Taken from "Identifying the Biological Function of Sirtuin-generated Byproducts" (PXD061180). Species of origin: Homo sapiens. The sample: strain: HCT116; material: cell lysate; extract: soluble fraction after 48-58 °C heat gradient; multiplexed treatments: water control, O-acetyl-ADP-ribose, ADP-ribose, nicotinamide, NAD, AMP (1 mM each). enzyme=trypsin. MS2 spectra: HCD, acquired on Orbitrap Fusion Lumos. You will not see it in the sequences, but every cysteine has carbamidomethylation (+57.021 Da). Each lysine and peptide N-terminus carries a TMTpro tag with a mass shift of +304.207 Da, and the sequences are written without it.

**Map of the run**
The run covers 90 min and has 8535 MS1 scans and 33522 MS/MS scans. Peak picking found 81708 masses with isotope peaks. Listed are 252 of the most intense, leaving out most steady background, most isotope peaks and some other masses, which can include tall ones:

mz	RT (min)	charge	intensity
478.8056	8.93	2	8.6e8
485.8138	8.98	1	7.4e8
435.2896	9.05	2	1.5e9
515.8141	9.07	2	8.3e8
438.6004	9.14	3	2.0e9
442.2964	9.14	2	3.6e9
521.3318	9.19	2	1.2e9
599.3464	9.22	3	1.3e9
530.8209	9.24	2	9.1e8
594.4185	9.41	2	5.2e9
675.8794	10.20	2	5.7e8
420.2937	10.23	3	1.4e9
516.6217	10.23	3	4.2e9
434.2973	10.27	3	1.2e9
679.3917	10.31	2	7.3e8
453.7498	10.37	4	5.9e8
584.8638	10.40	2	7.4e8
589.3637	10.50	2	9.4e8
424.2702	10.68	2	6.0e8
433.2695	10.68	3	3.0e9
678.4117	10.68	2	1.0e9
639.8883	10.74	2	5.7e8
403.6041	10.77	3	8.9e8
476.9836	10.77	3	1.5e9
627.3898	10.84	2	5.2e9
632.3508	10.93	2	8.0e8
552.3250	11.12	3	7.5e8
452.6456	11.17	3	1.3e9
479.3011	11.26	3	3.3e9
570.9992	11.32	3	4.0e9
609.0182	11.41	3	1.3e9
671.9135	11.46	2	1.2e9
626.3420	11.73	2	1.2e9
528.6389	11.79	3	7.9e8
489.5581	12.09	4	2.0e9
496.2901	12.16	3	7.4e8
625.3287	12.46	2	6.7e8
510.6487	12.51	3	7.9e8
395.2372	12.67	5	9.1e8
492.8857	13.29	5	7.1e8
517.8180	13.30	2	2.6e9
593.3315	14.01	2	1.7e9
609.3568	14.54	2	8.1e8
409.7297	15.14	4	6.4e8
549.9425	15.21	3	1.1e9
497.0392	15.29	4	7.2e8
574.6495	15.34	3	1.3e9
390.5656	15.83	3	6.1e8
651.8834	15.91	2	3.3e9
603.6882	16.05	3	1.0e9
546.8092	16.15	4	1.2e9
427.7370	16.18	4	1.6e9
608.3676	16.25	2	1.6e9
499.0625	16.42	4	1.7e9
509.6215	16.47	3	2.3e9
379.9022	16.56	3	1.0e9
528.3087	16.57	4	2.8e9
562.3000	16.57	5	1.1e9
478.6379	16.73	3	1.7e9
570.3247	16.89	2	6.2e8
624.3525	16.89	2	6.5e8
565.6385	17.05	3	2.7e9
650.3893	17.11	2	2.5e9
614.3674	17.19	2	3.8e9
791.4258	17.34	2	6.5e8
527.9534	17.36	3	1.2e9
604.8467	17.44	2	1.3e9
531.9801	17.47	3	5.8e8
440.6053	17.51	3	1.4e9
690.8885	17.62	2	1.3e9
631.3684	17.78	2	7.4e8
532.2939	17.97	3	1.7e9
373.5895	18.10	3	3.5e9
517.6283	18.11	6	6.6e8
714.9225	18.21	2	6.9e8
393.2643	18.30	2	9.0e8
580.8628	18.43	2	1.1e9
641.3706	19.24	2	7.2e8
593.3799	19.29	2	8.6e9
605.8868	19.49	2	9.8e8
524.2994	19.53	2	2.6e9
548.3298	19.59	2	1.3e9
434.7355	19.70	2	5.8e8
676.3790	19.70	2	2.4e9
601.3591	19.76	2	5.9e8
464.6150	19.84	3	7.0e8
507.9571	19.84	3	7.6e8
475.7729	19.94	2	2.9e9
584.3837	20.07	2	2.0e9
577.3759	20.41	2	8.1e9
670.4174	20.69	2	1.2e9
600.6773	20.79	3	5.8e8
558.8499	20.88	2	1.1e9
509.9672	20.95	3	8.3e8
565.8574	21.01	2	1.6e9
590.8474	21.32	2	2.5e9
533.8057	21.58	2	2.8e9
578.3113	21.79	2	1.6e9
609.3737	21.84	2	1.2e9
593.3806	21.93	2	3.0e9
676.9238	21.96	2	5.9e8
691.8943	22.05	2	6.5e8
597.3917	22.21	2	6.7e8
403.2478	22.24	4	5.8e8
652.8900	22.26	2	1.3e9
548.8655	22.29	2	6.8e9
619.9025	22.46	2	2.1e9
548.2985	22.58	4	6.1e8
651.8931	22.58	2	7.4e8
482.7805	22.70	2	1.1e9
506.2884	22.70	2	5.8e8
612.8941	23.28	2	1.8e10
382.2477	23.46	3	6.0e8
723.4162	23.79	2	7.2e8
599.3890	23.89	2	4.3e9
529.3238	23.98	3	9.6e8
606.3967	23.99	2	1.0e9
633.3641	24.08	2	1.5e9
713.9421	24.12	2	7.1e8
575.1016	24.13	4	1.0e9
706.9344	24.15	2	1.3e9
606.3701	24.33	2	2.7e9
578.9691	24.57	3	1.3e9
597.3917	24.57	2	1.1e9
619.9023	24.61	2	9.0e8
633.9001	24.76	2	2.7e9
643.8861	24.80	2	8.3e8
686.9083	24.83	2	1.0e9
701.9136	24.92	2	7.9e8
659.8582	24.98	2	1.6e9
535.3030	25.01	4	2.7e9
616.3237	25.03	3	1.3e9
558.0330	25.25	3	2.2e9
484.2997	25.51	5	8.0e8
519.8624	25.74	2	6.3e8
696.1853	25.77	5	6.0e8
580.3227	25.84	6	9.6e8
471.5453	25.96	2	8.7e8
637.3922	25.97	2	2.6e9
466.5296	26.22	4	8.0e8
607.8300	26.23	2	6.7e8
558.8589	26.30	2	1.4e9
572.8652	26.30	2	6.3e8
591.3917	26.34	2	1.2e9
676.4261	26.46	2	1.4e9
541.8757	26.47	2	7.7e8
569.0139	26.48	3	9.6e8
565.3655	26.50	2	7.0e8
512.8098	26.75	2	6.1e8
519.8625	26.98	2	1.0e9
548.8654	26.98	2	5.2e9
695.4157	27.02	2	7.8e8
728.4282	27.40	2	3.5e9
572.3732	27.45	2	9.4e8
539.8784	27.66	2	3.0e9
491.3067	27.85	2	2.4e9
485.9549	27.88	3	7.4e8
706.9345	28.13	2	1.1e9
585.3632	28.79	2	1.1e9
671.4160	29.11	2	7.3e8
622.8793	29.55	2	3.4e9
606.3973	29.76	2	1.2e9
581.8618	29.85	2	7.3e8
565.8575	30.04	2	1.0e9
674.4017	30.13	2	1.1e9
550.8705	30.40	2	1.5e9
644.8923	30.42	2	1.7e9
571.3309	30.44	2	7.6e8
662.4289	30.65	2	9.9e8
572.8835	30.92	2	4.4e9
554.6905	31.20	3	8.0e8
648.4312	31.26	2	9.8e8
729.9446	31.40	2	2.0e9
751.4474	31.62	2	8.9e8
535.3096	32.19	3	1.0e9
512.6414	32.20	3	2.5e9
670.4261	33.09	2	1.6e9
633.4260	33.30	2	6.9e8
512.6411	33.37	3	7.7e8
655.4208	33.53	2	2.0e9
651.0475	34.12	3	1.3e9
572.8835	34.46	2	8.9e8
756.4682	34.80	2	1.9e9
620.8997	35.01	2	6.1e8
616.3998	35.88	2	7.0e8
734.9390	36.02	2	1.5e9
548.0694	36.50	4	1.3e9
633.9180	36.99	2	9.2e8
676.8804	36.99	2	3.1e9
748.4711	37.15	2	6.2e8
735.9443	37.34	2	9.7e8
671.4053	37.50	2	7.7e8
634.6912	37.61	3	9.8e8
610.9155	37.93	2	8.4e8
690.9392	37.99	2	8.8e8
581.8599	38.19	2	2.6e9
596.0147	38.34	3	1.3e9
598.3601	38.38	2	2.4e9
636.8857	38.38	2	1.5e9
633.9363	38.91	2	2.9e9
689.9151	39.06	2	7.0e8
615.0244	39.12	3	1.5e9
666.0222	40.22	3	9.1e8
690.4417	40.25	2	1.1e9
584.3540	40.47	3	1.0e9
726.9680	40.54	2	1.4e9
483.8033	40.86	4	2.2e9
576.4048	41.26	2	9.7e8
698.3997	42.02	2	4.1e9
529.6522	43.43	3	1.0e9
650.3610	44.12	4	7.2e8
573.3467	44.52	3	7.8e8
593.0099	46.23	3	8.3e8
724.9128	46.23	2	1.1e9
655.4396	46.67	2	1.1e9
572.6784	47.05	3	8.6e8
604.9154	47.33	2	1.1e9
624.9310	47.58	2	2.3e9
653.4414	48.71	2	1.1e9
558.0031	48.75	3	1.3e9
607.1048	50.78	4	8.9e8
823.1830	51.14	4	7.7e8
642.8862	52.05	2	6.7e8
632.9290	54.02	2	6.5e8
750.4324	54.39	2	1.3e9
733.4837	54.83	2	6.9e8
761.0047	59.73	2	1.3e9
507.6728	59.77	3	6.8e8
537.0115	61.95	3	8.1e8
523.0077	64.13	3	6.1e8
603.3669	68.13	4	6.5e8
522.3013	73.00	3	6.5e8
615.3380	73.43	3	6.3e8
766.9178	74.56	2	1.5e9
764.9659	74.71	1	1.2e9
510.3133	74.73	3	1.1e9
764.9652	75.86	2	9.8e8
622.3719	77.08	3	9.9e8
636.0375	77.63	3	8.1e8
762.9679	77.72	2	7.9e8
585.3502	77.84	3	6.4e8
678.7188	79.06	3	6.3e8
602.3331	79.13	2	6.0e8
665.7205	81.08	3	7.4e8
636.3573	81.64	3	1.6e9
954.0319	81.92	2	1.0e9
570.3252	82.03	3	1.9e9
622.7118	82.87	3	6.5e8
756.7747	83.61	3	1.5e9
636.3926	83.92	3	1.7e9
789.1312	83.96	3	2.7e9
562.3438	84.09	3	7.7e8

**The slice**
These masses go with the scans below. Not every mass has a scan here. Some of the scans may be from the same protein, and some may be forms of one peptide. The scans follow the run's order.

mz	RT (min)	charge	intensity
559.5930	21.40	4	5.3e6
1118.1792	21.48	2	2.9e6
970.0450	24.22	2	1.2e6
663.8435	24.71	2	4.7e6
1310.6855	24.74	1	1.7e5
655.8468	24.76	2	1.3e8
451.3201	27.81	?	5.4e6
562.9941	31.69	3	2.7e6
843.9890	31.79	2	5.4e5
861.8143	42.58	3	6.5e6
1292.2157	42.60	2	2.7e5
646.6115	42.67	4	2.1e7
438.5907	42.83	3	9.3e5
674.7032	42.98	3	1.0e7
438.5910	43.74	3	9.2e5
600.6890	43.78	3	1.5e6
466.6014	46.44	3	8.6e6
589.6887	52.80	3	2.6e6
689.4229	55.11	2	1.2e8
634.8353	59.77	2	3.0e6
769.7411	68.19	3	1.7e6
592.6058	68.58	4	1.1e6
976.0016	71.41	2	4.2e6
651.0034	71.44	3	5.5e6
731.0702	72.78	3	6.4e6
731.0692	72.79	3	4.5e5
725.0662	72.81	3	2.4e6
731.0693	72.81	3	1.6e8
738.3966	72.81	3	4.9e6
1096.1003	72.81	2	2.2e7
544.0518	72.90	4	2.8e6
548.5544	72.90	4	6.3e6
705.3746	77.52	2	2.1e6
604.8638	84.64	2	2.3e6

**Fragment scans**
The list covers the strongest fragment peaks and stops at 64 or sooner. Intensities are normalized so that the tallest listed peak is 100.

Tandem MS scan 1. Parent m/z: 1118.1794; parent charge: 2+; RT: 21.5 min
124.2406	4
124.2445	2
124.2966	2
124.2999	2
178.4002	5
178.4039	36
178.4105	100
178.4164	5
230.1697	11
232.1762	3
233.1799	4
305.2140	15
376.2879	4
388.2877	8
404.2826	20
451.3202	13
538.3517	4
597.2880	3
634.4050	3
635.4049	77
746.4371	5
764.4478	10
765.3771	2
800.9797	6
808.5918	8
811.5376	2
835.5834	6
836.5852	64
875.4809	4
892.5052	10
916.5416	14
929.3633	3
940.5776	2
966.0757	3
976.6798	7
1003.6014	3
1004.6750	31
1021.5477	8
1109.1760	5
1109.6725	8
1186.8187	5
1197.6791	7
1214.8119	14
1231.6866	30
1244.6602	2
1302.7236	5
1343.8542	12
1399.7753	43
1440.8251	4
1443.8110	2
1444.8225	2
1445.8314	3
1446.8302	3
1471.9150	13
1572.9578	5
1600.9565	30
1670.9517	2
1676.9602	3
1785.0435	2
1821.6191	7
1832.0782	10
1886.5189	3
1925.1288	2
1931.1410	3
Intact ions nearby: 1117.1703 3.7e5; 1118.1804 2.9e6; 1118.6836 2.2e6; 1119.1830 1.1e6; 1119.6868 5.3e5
Labelled peaks:
305.21	cleaved tag
376.29	a1+
404.28	b1+
451.32	y1+
538.35	y2+
597.29	int PIEQE
635.40	y3+
746.44	y4-H2O+
764.45	y4+
800.98	b9++
808.59	a2+
836.59	b2+
875.48	y5-NH3+
892.51	y5+
916.54	y11++
976.68	a4+
1004.68	b4+
1021.55	y6+
1109.18	precursor-H2O++
1109.67	precursor-NH3++
1186.82	a6+
1214.81	b6+
1231.69	y8+
1302.72	y9+
1343.85	b7+
1399.78	y10+
1471.92	b8+
1572.96	a9+
1600.96	b9+
1785.04	b11+
1832.08	y11+
Best candidate: VKPAPIEQEPSK - almost certain, 99%
Protein: Serine--tRNA ligase, cytoplasmic (SARS1, P49591)

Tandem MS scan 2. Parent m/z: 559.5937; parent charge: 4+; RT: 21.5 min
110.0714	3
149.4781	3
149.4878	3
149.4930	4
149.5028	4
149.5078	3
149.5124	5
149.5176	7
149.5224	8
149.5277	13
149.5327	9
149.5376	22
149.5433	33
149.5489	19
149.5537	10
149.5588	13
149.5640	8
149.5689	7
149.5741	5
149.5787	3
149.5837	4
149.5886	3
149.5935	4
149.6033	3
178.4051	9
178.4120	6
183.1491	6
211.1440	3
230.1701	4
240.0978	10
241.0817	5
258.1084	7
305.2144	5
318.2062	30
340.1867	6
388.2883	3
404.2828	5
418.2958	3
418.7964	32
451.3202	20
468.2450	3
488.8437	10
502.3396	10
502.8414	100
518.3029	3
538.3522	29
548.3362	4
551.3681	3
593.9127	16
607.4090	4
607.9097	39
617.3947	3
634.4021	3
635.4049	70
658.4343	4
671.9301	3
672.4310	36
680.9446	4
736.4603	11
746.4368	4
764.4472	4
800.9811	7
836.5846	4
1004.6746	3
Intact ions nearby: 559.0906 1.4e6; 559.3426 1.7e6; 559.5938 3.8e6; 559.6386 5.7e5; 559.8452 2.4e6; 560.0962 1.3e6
Same neutral mass as scan 1, at another charge and at about the same time. Recurring here: that scan's b1+, b2+, b4+, b9++, y1+, y2+, y3+ and y4+.
Labelled peaks:
183.15	int PI-CO
211.14	int PI
240.10	int EQ-H2O
258.11	int EQ
305.21	cleaved tag
318.21	y3++
340.19	int PIE
404.28	b1+
418.80	b2++
451.32	y1+
468.25	int PIEQ
502.84	b4++
538.35	y2+
551.37	b5++
607.91	b6++
617.39	y3-H2O+
635.40	y3+
672.43	b7++
736.46	b8++
746.44	y4-H2O+
764.45	y4+
800.98	b9++
836.58	b2+
1004.67	b4+
Best candidate: VKPAPIEQEPSK - almost certain, 99%
Protein: Serine--tRNA ligase, cytoplasmic (SARS1, P49591)

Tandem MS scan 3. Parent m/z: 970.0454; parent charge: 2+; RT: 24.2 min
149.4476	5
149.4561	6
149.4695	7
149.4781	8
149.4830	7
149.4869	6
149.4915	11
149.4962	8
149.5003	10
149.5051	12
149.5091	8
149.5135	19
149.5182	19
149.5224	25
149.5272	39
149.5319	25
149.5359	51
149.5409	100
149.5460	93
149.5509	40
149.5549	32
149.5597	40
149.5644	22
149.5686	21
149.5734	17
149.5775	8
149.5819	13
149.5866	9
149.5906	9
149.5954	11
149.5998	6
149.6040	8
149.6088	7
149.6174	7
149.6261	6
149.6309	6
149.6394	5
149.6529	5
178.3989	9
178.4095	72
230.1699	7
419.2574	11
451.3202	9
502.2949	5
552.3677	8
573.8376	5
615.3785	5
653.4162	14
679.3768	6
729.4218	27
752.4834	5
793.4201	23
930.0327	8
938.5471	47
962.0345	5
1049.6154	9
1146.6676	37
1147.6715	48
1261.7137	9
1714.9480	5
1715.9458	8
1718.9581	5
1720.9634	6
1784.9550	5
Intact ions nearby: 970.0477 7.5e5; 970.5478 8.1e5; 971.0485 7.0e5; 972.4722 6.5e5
Labelled peaks:
419.26	b1+
451.32	y1+
502.29	b2-CH4SO+
552.37	y2+
573.84	y8++
615.38	b3-CH4SO+
653.42	y3+
679.38	b3+
729.42	b4-CH4SO+
752.48	y4+
793.42	b4+
1049.62	y7+
1146.67	y8+
1147.67	y8+ 13C
Best candidate: NM[+15.9949]LNPPAEVTTK - highly likely, 90%
Protein: X-ray repair cross-complementing protein 5 (XRCC5, P13010)

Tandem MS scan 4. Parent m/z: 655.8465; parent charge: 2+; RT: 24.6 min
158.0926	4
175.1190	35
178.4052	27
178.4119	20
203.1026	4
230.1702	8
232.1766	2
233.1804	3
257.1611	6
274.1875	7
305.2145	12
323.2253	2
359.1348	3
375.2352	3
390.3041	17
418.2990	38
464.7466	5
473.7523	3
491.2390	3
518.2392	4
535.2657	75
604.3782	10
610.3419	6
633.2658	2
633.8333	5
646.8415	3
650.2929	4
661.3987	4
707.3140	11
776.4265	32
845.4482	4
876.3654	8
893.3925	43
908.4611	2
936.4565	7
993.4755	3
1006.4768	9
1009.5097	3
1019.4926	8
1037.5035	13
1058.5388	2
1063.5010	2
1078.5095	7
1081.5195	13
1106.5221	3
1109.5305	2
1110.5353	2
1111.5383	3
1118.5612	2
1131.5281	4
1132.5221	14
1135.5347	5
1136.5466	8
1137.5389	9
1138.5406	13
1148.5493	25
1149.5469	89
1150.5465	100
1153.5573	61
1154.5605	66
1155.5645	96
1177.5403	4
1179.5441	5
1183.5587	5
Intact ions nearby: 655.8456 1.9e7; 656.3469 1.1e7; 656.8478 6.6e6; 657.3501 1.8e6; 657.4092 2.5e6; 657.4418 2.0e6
Labelled peaks:
158.09	y1-NH3+
175.12	y1+
257.16	y2-NH3+
274.19	y2+
305.21	cleaved tag
359.13	int WGD
375.24	y3+
390.30	a1+
418.30	b1+
518.24	y4-NH3+
535.27	y4+
604.38	b2+
633.27	y5-NH3+
646.84	precursor-H2O++
650.29	y5+
661.40	b3+
707.31	y6+
776.43	b4+
876.37	y7-NH3+
893.39	y7+
908.46	a5+
936.46	b5+
1009.51	a6+
1019.49	b6-H2O+
1037.50	b6+
1118.56	b7-H2O+
Best candidate: IWGDCTVR - almost certain, 99%
Protein: Serine--tRNA ligase, cytoplasmic (SARS1, P49591)

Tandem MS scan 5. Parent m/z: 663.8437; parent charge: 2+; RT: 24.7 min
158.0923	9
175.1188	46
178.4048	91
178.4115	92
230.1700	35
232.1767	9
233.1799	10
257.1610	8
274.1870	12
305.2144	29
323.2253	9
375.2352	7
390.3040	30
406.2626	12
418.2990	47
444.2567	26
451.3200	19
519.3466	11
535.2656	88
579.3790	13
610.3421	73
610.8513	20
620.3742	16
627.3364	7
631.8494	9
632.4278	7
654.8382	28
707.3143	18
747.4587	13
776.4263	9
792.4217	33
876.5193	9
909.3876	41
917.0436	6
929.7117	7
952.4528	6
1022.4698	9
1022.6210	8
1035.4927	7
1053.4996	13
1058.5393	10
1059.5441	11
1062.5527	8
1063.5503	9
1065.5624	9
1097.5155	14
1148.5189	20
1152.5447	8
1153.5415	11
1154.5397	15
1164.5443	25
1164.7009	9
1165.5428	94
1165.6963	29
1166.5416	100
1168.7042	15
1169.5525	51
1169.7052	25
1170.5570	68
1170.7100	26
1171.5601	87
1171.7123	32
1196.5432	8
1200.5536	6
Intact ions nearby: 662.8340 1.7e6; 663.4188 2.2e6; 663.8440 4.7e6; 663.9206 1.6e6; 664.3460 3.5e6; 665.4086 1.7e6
Against scan 4, this peptide measures about 15.99 Da heavier. The peaks in common include scan 4's b1+, y1+, y2+, y3+, y4+ and y6+. Moved by the same mass: scan 4's b2+ to 620.37, b4+ to 792.42, b5+ to 952.45, b6+ to 1053.50, y7+ to 909.39.
Labelled peaks:
158.09	y1-NH3+
175.12	y1+
257.16	y2-NH3+
274.19	y2+
305.21	cleaved tag
375.24	y3+
390.30	a1+
418.30	b1+
535.27	y4+
620.37	b2+
654.84	precursor-H2O++
707.31	y6+
792.42	b4+
909.39	y7+
952.45	b5+
1035.49	b6-H2O+
1053.50	b6+
Best candidate: IW[+15.9949]GDCTVR - highly likely, 90%
Protein: Serine--tRNA ligase, cytoplasmic (SARS1, P49591)

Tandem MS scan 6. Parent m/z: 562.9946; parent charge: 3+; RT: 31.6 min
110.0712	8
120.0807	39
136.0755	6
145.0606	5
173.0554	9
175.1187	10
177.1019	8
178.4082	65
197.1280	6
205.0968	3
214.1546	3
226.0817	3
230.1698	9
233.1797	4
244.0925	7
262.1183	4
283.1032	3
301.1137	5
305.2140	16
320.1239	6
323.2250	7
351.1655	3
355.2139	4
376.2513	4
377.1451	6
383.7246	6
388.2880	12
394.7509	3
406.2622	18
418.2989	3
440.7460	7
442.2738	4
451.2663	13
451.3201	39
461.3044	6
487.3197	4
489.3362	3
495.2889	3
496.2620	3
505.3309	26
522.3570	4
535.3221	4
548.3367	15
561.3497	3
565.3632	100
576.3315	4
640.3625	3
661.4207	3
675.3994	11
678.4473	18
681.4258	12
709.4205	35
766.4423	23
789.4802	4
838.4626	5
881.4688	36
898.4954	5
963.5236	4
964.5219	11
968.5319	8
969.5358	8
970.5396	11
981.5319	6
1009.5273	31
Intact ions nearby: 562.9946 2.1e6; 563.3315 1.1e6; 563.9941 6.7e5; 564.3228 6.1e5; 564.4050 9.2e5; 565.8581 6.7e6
Labelled peaks:
120.08	F immonium
145.06	int GD-CO
173.06	int GD
177.10	int GF-CO
205.10	int GF
244.09	int DQ
262.12	int GFG
301.11	int GDQ
305.21	cleaved tag
320.12	int FGD
377.15	int GFGD
406.26	b1+
451.32	y1+
487.32	b2-H2O+
505.33	b2+
548.34	y2-NH3+
565.36	y2+
661.42	y3-NH3+
678.45	y3+
681.43	a4+
709.42	b4+
766.44	b5+
789.48	y4-NH3+
881.47	b6+
981.53	a7+
1009.53	b7+
Best candidate: TVGFGDQINK - almost certain, 99%
Protein: Septin-6 (SEPTIN6, Q14141) (or a close relative)

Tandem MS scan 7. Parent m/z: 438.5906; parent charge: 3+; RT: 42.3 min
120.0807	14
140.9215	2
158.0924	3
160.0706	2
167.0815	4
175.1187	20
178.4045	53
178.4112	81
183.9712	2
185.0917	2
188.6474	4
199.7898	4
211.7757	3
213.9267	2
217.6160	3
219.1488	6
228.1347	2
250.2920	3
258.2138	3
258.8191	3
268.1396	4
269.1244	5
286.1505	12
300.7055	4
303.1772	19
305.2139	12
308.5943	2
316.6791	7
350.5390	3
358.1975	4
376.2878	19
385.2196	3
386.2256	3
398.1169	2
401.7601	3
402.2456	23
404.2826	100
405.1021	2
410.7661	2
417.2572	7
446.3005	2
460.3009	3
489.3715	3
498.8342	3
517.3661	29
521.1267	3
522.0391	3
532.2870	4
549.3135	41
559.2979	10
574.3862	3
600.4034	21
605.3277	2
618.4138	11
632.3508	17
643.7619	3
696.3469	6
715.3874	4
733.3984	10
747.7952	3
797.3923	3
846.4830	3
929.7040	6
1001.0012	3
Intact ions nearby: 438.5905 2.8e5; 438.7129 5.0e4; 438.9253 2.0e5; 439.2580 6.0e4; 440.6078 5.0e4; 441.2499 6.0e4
Labelled peaks:
120.08	F immonium
158.09	y1-NH3+
175.12	y1+
228.13	int VQ
286.15	y2-NH3+
303.18	y2+
305.21	cleaved tag
376.29	a1+
385.22	y3-NH3+
402.25	y3+
404.28	b1+
417.26	precursor-CH4SO+++
489.37	a2+
517.37	b2+
532.29	y4-NH3+
549.31	y4+
600.40	b3-H2O+
618.41	b3+
632.35	y5-CH4SO+
696.35	y5+
733.40	y6-CH4SO+
797.39	y6+
846.48	y7-CH4SO+
Best candidate: VITM[+15.9949]FVQR - almost certain, 99%
Protein: X-ray repair cross-complementing protein 5 (XRCC5, P13010)

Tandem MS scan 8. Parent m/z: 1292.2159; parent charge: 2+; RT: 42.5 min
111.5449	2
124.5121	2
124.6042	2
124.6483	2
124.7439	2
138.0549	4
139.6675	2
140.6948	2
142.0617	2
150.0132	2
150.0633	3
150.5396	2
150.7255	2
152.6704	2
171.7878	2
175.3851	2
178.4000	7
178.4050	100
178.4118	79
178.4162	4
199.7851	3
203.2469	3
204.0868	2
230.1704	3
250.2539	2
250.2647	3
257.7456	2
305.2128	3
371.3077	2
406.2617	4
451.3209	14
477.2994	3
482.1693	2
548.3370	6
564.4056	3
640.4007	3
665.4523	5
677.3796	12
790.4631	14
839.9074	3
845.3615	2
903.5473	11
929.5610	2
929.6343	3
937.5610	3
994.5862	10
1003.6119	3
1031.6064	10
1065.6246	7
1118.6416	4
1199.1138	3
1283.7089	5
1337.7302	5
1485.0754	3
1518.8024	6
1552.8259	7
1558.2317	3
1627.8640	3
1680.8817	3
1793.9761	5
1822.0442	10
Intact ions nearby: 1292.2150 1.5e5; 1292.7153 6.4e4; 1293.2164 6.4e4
Labelled peaks:
305.21	cleaved tag
406.26	b1+
451.32	y1+
477.30	b2+
548.34	b3+
564.41	y2+
665.45	y3+
677.38	b4+
790.46	b5+
903.55	b6+
937.56	y6+
994.59	y7+
1003.61	a7+
1031.61	b7+
1065.62	y8+
1118.64	b8+
1283.71	precursor-NH3++
1337.73	y11+
1518.80	b12+
1552.83	y13+
1680.88	y14+
1793.98	y15+
Best candidate: TAAELLQSQGSQAGGSQTLK - almost certain, 99%
Protein: Septin-6 (SEPTIN6, Q14141)

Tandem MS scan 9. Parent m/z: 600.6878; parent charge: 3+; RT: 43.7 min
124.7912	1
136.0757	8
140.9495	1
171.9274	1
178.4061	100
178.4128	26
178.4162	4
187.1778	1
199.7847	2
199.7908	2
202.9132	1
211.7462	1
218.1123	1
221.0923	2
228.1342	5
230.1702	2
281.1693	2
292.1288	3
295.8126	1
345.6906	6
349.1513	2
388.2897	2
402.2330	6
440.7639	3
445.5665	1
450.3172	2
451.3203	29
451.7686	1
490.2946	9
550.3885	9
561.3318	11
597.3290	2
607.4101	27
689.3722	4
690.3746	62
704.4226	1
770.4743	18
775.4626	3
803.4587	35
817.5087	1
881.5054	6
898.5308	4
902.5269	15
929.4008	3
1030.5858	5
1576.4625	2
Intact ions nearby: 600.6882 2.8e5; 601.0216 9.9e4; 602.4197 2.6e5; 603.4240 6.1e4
Labelled peaks:
136.08	Y immonium
221.09	int YG
228.13	int VQ
292.13	int QY
349.15	int QYG
451.32	y1+
490.29	b2+
550.39	y2+
561.33	b3+
607.41	y3+
690.37	b4+
770.47	y4+
775.46	a5+
803.46	b5+
881.51	y5-NH3+
898.53	y5+
902.53	b6+
1030.59	b7+
Best candidate: NAAEIVQYGVK - almost certain, 99%
Protein: Semaphorin-3C (SEMA3C, Q99985)

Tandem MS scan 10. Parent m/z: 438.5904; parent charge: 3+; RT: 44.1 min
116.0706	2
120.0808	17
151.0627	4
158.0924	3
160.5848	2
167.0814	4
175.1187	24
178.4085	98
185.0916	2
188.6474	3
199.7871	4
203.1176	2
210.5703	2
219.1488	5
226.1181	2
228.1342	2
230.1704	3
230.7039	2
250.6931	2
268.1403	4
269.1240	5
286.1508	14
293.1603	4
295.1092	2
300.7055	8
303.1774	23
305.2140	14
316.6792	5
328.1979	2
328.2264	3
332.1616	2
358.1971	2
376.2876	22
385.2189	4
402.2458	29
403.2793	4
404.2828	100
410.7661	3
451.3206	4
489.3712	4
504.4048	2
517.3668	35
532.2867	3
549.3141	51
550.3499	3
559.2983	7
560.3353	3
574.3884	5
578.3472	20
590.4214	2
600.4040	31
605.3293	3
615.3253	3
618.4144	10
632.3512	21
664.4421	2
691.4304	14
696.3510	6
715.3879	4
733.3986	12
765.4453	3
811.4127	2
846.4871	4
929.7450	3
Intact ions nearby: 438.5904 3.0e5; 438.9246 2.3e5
Same precursor as scan 7, but 2 min later. The peaks in common include that scan's b1+, b2+, b3+, y1+, y2+, y3+, y4+ and y5+.
Labelled peaks:
120.08	F immonium
158.09	y1-NH3+
175.12	y1+
228.13	int VQ
286.15	y2-NH3+
295.11	int M[+15.9949]F
303.18	y2+
305.21	cleaved tag
376.29	a1+
385.22	y3-NH3+
402.25	y3+
404.28	b1+
489.37	a2+
517.37	b2+
532.29	y4-NH3+
549.31	y4+
590.42	a3+
600.40	b3-H2O+
618.41	b3+
632.35	y5-CH4SO+
696.35	y5+
733.40	y6-CH4SO+
765.45	b4+
846.49	y7-CH4SO+
Best candidate: VITM[+15.9949]FVQR - almost certain, 99%
Protein: X-ray repair cross-complementing protein 5 (XRCC5, P13010)

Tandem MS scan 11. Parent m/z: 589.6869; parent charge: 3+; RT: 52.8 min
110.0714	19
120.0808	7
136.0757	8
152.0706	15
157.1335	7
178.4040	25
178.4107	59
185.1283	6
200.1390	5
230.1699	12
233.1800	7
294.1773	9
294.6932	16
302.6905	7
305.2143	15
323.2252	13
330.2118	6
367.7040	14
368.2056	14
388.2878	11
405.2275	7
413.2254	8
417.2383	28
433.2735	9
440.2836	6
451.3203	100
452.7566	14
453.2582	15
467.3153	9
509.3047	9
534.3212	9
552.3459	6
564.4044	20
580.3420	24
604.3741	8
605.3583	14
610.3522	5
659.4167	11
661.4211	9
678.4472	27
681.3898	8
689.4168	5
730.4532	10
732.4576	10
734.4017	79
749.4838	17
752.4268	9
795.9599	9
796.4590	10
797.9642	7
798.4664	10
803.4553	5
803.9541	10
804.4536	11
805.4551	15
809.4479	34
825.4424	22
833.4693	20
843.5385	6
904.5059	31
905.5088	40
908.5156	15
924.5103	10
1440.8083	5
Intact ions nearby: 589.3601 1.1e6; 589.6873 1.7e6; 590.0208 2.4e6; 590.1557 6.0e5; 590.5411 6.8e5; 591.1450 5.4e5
Labelled peaks: -
Best candidate: unassigned

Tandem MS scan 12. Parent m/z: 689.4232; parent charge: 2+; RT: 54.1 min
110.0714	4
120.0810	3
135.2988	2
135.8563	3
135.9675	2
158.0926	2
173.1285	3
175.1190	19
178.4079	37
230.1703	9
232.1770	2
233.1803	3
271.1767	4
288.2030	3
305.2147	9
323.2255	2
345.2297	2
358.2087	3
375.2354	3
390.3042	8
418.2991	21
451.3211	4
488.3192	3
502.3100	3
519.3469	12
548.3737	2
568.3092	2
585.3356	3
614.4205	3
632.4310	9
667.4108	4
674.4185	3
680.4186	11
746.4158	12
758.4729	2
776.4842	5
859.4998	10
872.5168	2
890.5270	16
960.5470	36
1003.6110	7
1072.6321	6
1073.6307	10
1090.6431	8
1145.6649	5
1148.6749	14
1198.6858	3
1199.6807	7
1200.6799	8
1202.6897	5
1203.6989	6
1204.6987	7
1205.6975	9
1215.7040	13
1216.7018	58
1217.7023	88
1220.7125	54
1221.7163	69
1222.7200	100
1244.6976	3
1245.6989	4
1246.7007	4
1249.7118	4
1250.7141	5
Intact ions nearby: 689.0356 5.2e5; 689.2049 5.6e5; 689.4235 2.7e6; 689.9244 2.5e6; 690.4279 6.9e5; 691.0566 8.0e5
Labelled peaks:
158.09	y1-NH3+
175.12	y1+
271.18	y2-NH3+
288.20	y2+
305.21	cleaved tag
358.21	y3-NH3+
375.24	y3+
390.30	a1+
418.30	b1+
488.32	y4+
519.35	b2+
585.34	y5-NH3+
614.42	b3-H2O+
632.43	b3+
680.42	precursor-H2O++
746.42	y7+
758.47	b5-H2O+
776.48	b5+
859.50	y8+
872.52	b6-H2O+
890.53	b6+
960.55	y9+
1003.61	b7+
1072.63	b8-H2O+
1090.64	b8+
Best candidate: LTIGSNLSIR - almost certain, 99%
Protein: X-ray repair cross-complementing protein 5 (XRCC5, P13010)

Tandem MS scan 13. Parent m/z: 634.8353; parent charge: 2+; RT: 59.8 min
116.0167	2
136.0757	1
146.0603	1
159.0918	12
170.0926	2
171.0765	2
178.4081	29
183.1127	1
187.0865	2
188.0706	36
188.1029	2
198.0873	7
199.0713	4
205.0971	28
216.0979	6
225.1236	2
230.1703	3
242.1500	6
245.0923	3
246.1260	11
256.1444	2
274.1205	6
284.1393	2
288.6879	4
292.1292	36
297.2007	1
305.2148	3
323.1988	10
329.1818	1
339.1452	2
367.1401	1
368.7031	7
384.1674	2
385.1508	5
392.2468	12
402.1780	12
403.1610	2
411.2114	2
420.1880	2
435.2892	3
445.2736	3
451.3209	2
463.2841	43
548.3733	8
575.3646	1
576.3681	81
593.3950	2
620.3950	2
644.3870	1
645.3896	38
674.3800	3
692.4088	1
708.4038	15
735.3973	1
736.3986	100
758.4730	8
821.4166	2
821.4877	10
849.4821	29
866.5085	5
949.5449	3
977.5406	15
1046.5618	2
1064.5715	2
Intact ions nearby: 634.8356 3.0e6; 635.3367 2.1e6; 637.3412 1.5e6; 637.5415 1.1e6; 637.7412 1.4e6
Labelled peaks:
159.09	W immonium
187.09	y1-H2O+
188.10	int QS-CO
198.09	int QS-H2O
205.10	y1+
216.10	int QS
242.15	int IQ
274.12	y2-H2O+
292.13	y2+
305.21	cleaved tag
329.18	int IQS
392.25	b1+
402.18	y3-H2O+
403.16	y3-NH3+
420.19	y3+
435.29	a2+
445.27	b2-H2O+
463.28	b2+
548.37	a3+
576.37	b3+
708.40	a4+
736.40	b4+
821.49	a5+
849.48	b5+
949.54	a6+
977.54	b6+
1046.56	b7-H2O+
1064.57	b7+
Best candidate: SAICIQSW - almost certain, 99%
Protein: Unconventional myosin-Ic (MYO1C, O00159)

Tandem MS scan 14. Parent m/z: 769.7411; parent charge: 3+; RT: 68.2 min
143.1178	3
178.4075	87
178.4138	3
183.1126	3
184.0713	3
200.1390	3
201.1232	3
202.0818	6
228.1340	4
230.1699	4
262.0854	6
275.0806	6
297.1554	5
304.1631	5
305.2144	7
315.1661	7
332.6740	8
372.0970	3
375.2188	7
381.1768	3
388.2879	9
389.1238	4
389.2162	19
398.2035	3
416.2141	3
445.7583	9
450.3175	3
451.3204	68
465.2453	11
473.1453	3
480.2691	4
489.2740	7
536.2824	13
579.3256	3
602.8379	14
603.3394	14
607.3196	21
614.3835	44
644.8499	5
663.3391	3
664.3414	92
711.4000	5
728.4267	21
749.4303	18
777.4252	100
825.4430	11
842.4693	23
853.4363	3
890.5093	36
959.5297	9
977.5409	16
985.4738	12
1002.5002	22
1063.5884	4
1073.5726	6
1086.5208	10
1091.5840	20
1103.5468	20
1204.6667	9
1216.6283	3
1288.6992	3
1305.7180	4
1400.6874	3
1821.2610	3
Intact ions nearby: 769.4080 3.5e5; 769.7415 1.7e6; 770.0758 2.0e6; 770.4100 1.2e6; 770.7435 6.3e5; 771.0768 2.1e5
Labelled peaks:
183.11	int LS-H2O
184.07	int SN-H2O
200.14	int NL-CO
201.12	int LS
202.08	int SN
228.13	int NL
262.09	int TC
275.08	int CN
297.16	int LSN-H2O
305.21	cleaved tag
315.17	int LSN
389.12	int CNN
416.21	int SNLT
451.32	y1+
465.25	b1+
536.28	b2+
579.33	a3+
607.32	b3+
614.38	y2+
664.34	b4+
711.40	y3-NH3+
728.43	y3+
749.43	a5+
777.43	b5+
825.44	y4-NH3+
842.47	y4+
890.51	b6+
959.53	b7-H2O+
977.54	b7+
985.47	y5-NH3+
1002.50	y5+
1063.59	a8+
1073.57	b8-H2O+
1086.52	y6-NH3+
1091.58	b8+
1103.55	y6+
1204.67	b9+
1216.63	y7+
1288.70	b10-NH3+
1305.72	b10+
1400.69	y9-NH3+
Best candidate: CAAGILSNLTCNNYK - almost certain, 99%
Protein: Catenin beta-1 (CTNNB1, P35222)

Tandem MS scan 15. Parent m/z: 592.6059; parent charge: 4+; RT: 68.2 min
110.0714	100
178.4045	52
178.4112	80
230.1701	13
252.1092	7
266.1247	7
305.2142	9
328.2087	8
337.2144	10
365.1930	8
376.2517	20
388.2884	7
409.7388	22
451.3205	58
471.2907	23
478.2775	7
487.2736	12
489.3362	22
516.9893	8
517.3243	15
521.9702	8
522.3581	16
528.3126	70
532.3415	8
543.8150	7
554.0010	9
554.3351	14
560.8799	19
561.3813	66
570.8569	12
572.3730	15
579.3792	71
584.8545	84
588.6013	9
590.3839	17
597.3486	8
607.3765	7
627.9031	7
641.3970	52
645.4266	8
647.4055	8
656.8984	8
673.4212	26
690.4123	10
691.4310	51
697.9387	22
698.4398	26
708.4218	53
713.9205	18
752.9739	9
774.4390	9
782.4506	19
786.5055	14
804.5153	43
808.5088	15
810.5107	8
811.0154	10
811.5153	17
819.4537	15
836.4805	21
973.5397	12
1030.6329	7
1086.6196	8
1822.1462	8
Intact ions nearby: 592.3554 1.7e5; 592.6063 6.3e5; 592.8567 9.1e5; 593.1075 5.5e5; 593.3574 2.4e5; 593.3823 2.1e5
Labelled peaks:
110.07	H immonium
252.11	int HN
266.12	int HQ
305.21	cleaved tag
365.19	int LHN
376.25	b1+
409.74	y5-H2O++
451.32	y1+
471.29	b6++
478.28	int LHNL
487.27	y6++
489.34	b2+
521.97	y11+++
522.36	y2+
528.31	b7++
543.82	y7++
554.00	b12+++
554.34	b12+++ 13C
572.37	b3-H2O+
579.38	y3+
584.85	b8++
590.38	b3+
641.40	b9++
656.90	y9++
673.42	b4-H2O+
690.41	y4-H2O+
691.43	b4+
697.94	b10++
698.44	b10++ 13C
708.42	y4+
713.92	y10++
782.45	y11++
786.51	b5-H2O+
804.52	b5+
819.45	y5-NH3+
836.48	y5+
973.54	y6+
1086.62	y7+
Best candidate: AITTLHNLLLHQEGAK - almost certain, 99%
Protein: Catenin beta-1 (CTNNB1, P35222)

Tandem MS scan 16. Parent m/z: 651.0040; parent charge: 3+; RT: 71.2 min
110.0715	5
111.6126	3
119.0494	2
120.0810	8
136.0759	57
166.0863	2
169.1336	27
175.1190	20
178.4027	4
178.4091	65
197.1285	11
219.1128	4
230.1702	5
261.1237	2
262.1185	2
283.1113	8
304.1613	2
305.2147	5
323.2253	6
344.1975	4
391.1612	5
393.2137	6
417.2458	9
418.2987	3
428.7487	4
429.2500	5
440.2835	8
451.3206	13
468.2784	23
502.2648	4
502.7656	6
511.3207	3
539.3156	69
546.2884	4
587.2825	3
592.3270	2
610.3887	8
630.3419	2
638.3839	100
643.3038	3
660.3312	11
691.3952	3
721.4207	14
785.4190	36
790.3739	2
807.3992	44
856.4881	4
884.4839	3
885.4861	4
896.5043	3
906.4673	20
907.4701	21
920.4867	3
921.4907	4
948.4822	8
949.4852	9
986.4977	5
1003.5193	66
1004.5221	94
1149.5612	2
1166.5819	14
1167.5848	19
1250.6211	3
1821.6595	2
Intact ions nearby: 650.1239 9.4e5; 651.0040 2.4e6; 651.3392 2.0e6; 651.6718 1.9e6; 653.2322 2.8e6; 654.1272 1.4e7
Labelled peaks:
120.08	F immonium
136.08	Y immonium
169.13	int PV-CO
175.12	y1+
197.13	int PV
261.12	int YP
262.12	int FN
304.16	y2+
305.21	cleaved tag
344.20	int PVF
391.16	int FNE
417.25	y3+
440.28	a1+
468.28	b1+
502.26	y8++
511.32	a2+
539.32	b2+
546.29	y4+
587.28	int PVFNE
610.39	a3+
638.38	b3+
643.30	y5-NH3+
660.33	y5+
721.42	b4-CH4SO+
785.42	b4+
790.37	y6-NH3+
807.40	y6+
884.48	b5-CH4SO+
906.47	y7+
907.47	y7+ 13C
920.49	a5+
948.48	b5+
949.49	b5+ 13C
986.50	y8-NH3+
1003.52	y8+
1149.56	y9-NH3+
1166.58	y9+
1167.58	y9+ 13C
Best candidate: YAVM[+15.9949]YPVFNELER - almost certain, 99%
Protein: Programmed cell death protein 10 (PDCD10, Q9BUL8)

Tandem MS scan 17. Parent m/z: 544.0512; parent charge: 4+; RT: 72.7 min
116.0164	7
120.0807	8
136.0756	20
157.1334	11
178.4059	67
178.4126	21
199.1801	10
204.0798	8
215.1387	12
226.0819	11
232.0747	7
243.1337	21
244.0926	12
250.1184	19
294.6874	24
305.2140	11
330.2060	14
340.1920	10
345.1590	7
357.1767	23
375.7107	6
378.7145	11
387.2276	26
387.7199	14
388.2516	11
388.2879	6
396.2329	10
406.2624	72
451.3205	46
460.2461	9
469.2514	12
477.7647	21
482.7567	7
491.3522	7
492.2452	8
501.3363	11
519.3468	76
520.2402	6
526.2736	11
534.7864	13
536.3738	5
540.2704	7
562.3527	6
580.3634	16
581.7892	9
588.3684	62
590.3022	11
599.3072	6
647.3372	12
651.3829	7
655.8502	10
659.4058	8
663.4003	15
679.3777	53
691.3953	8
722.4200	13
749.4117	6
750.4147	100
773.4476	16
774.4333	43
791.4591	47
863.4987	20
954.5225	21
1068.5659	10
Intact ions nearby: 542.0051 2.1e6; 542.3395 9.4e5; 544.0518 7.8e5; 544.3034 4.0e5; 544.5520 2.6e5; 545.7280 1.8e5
Labelled peaks:
136.08	Y immonium
204.08	int CA-CO
215.14	int LE-CO
226.08	int EN-H2O
232.07	int CA
243.13	int LE
244.09	int EN
305.21	cleaved tag
345.16	int ICA
357.18	int LEN
387.23	y4-H2O++
387.72	y4-NH3++
396.23	y4++
406.26	b1+
451.32	y1+
469.25	y5-NH3++
477.76	y5++
491.35	a2+
501.34	b2-H2O+
519.35	b2+
520.24	int LENY
526.27	y6-NH3++
534.79	y6++
562.35	y2-H2O+
580.36	y2+
590.30	y7-H2O++
599.31	y7++
647.34	y8-NH3++
651.38	a3+
655.85	y8++
663.40	y3+
679.38	b3+
722.42	a4+
750.41	b4+
773.45	y4-H2O+
774.43	y4-NH3+
791.46	y4+
863.50	b5+
954.52	y5+
1068.57	y6+
Best candidate: TICAILENYQT[-18.0106]EK - highly likely, 90%
Protein: Serine--tRNA ligase, cytoplasmic (SARS1, P49591)

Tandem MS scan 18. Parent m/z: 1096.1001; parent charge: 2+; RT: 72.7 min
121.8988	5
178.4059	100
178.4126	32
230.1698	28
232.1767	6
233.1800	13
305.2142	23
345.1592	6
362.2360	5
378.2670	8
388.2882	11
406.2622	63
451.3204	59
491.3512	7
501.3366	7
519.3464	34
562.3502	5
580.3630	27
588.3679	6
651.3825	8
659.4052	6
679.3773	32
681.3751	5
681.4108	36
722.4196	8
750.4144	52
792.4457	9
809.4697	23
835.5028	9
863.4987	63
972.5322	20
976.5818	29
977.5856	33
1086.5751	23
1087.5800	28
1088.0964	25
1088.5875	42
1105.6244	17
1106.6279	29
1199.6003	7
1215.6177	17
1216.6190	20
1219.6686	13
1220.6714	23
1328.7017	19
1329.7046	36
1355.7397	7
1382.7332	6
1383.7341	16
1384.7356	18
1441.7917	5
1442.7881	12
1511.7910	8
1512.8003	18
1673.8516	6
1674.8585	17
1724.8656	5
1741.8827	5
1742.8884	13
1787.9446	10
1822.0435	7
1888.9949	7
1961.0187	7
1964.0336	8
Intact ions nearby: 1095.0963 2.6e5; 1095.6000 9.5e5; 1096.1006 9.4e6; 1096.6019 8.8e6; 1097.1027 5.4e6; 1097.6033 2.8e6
Against scan 17, this peptide measures about 18.01 Da heavier. The peaks in common include scan 17's b1+, b2+, b3+, b4+, b5+, y1+ and y2+. Moved by the same mass: scan 17's y3+ to 681.41, y4+ to 809.47, y5+ to 972.53, y6+ to 1086.58.
Labelled peaks:
305.21	cleaved tag
345.16	int ICA
378.27	a1+
406.26	b1+
451.32	y1+
491.35	a2+
501.34	b2-H2O+
519.35	b2+
562.35	y2-H2O+
580.36	y2+
651.38	a3+
679.38	b3+
681.41	y3+
722.42	a4+
750.41	b4+
792.45	y4-NH3+
809.47	y4+
835.50	a5+
863.50	b5+
972.53	y5+
976.58	b6+
977.59	b6+ 13C
1086.58	y6+
1087.58	precursor-NH3++
1105.62	b7+
1215.62	y7+
1216.62	y7+ 13C
1219.67	b8+
1328.70	y8+
1382.73	b9+
1441.79	y9+
Best candidate: TICAILENYQTEK - almost certain, 99%
Protein: Serine--tRNA ligase, cytoplasmic (SARS1, P49591)

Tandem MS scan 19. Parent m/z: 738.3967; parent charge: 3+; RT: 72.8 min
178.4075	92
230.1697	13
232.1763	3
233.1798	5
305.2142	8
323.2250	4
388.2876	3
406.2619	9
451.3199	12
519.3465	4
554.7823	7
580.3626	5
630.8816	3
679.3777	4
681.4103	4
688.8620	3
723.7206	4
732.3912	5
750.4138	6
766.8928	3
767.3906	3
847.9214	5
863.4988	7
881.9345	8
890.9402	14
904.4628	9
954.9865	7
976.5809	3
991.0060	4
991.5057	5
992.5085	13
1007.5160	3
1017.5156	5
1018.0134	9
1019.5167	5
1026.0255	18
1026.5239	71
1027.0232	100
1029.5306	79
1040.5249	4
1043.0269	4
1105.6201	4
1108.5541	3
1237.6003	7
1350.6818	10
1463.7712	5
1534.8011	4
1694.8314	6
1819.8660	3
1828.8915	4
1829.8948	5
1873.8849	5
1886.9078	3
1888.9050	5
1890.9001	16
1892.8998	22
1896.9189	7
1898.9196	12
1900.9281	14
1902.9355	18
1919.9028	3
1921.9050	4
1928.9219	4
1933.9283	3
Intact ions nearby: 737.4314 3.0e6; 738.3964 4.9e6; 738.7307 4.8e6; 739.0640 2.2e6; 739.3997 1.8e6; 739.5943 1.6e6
Labelled peaks: -
Best candidate: no confident match

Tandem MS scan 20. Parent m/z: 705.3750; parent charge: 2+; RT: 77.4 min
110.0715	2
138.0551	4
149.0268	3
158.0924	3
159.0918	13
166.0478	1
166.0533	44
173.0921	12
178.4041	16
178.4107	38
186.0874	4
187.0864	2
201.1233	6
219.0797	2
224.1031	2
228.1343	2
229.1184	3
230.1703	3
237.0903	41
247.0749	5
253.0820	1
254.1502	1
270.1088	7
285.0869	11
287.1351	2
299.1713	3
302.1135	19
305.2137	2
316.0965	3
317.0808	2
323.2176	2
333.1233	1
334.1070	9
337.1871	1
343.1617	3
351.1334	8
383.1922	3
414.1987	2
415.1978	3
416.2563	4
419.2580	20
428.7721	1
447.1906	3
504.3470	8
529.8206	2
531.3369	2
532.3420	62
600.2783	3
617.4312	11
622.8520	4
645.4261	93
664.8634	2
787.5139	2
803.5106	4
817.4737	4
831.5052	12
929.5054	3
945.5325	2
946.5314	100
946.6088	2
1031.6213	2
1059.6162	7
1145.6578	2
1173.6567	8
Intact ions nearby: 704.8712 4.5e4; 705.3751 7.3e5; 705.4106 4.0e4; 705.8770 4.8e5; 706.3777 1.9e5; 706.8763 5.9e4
Labelled peaks:
158.09	int NA-CO
159.09	W immonium
166.05	y1+
173.09	y2-CH4SO+
186.09	int NA
201.12	int DI-CO
219.08	y2-H2O+
228.13	int IN
229.12	int DI
237.09	y2+
287.14	y3-CH4SO+
299.17	int INA
302.11	int WD
305.21	cleaved tag
333.12	y3-H2O+
334.11	y3-NH3+
343.16	int DIN
351.13	y3+
414.20	int DINA
415.20	int IWD
419.26	b1+
447.19	y4-NH3+
504.35	a2+
532.34	b2+
617.43	a3+
645.43	b3+
803.51	a4+
831.51	b4+
929.51	b5-NH3+
946.53	b5+
1031.62	a6+
1059.62	b6+
1145.66	a7+
1173.66	b7+
Best candidate: NLIWDINAM[+15.9949] - almost certain, 99%
Protein: Mediator of RNA polymerase II transcription subunit 30 (MED30, Q96HR3)

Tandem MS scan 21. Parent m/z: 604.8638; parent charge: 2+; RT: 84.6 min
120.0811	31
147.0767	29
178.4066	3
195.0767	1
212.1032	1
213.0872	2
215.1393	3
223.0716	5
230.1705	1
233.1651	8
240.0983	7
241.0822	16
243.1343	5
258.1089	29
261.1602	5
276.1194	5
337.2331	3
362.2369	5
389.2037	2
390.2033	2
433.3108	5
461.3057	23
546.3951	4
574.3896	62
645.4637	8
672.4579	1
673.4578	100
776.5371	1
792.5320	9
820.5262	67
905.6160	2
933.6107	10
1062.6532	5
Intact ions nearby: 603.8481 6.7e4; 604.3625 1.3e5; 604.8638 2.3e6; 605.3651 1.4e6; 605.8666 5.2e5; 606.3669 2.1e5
Labelled peaks:
120.08	F immonium
147.08	y1+
215.14	int LE-CO
233.17	int FL-CO
243.13	int LE
258.11	y2-H2O+
261.16	int FL
276.12	y2+
362.24	b1+
389.20	y3+
390.20	int FLE
433.31	a2+
461.31	b2+
546.40	a3+
574.39	b3+
645.46	a4+
673.46	b4+
792.53	a5+
820.53	b5+
905.62	a6+
933.61	b6+
1062.65	b7+
Best candidate: GVLVFLEQ - almost certain, 99%
Protein: Serine--tRNA ligase, cytoplasmic (SARS1, P49591)

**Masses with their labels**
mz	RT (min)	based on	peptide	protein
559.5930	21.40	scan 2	VKPAPIEQEPSK	SARS1
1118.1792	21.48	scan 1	VKPAPIEQEPSK	SARS1
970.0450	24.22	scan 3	NM[+15.9949]LNPPAEVTTK	XRCC5
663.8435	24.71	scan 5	IW[+15.9949]GDCTVR	SARS1
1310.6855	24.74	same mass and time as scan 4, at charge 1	IWGDCTVR	SARS1
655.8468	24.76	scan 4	IWGDCTVR	SARS1
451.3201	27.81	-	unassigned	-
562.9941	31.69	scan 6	TVGFGDQINK	SEPTIN6 (or a close relative)
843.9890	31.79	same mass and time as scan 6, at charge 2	TVGFGDQINK	SEPTIN6 (or a close relative)
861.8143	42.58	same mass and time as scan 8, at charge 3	TAAELLQSQGSQAGGSQTLK	SEPTIN6
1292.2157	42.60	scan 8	TAAELLQSQGSQAGGSQTLK	SEPTIN6
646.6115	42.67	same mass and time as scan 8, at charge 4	TAAELLQSQGSQAGGSQTLK	SEPTIN6
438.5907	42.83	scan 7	VITM[+15.9949]FVQR	XRCC5
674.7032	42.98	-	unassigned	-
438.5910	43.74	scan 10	VITM[+15.9949]FVQR	XRCC5
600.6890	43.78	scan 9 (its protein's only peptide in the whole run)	NAAEIVQYGVK	SEMA3C (rests on one peptide)
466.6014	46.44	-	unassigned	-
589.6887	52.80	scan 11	unassigned	-
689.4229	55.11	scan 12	LTIGSNLSIR	XRCC5
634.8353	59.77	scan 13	SAICIQSW	MYO1C
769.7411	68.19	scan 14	CAAGILSNLTCNNYK	CTNNB1
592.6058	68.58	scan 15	AITTLHNLLLHQEGAK	CTNNB1
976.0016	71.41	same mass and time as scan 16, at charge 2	YAVM[+15.9949]YPVFNELER	PDCD10
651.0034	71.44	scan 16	YAVM[+15.9949]YPVFNELER	PDCD10
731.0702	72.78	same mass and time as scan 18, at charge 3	TICAILENYQTEK	SARS1
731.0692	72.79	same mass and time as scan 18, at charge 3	TICAILENYQTEK	SARS1
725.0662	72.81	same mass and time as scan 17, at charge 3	TICAILENYQT[-18.0106]EK	SARS1
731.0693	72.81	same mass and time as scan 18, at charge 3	TICAILENYQTEK	SARS1
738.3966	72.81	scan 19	unassigned	-
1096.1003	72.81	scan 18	TICAILENYQTEK	SARS1
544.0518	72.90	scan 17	TICAILENYQT[-18.0106]EK	SARS1
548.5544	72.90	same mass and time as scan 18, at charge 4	TICAILENYQTEK	SARS1
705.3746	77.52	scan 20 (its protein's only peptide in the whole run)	NLIWDINAM[+15.9949]	MED30 (rests on one peptide)
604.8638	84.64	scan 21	GVLVFLEQ	SARS1

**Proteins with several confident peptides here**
- Scans 1, 2, 4, 5, 17, 18 and 21: 4 peptides of Serine--tRNA ligase, cytoplasmic (SARS1, P49591). These scans cover residues 158-165, 198-205, 436-448 and 471-482 of its 514 residues.
- Scans 3, 7, 10 and 12: 3 peptides of X-ray repair cross-complementing protein 5 (XRCC5, P13010). These scans cover residues 37-44, 251-260 and 514-525 of its 732 residues.
- Scans 6 and 8: 2 peptides of Septin-6 (SEPTIN6, Q14141). These scans cover residues 102-111 and 401-420 of its 434 residues. 1 of the peptides could also come from a close relative.
- Scans 14 and 15: 2 peptides of Catenin beta-1 (CTNNB1, P35222). These scans cover residues 255-270 and 419-433 of its 781 residues.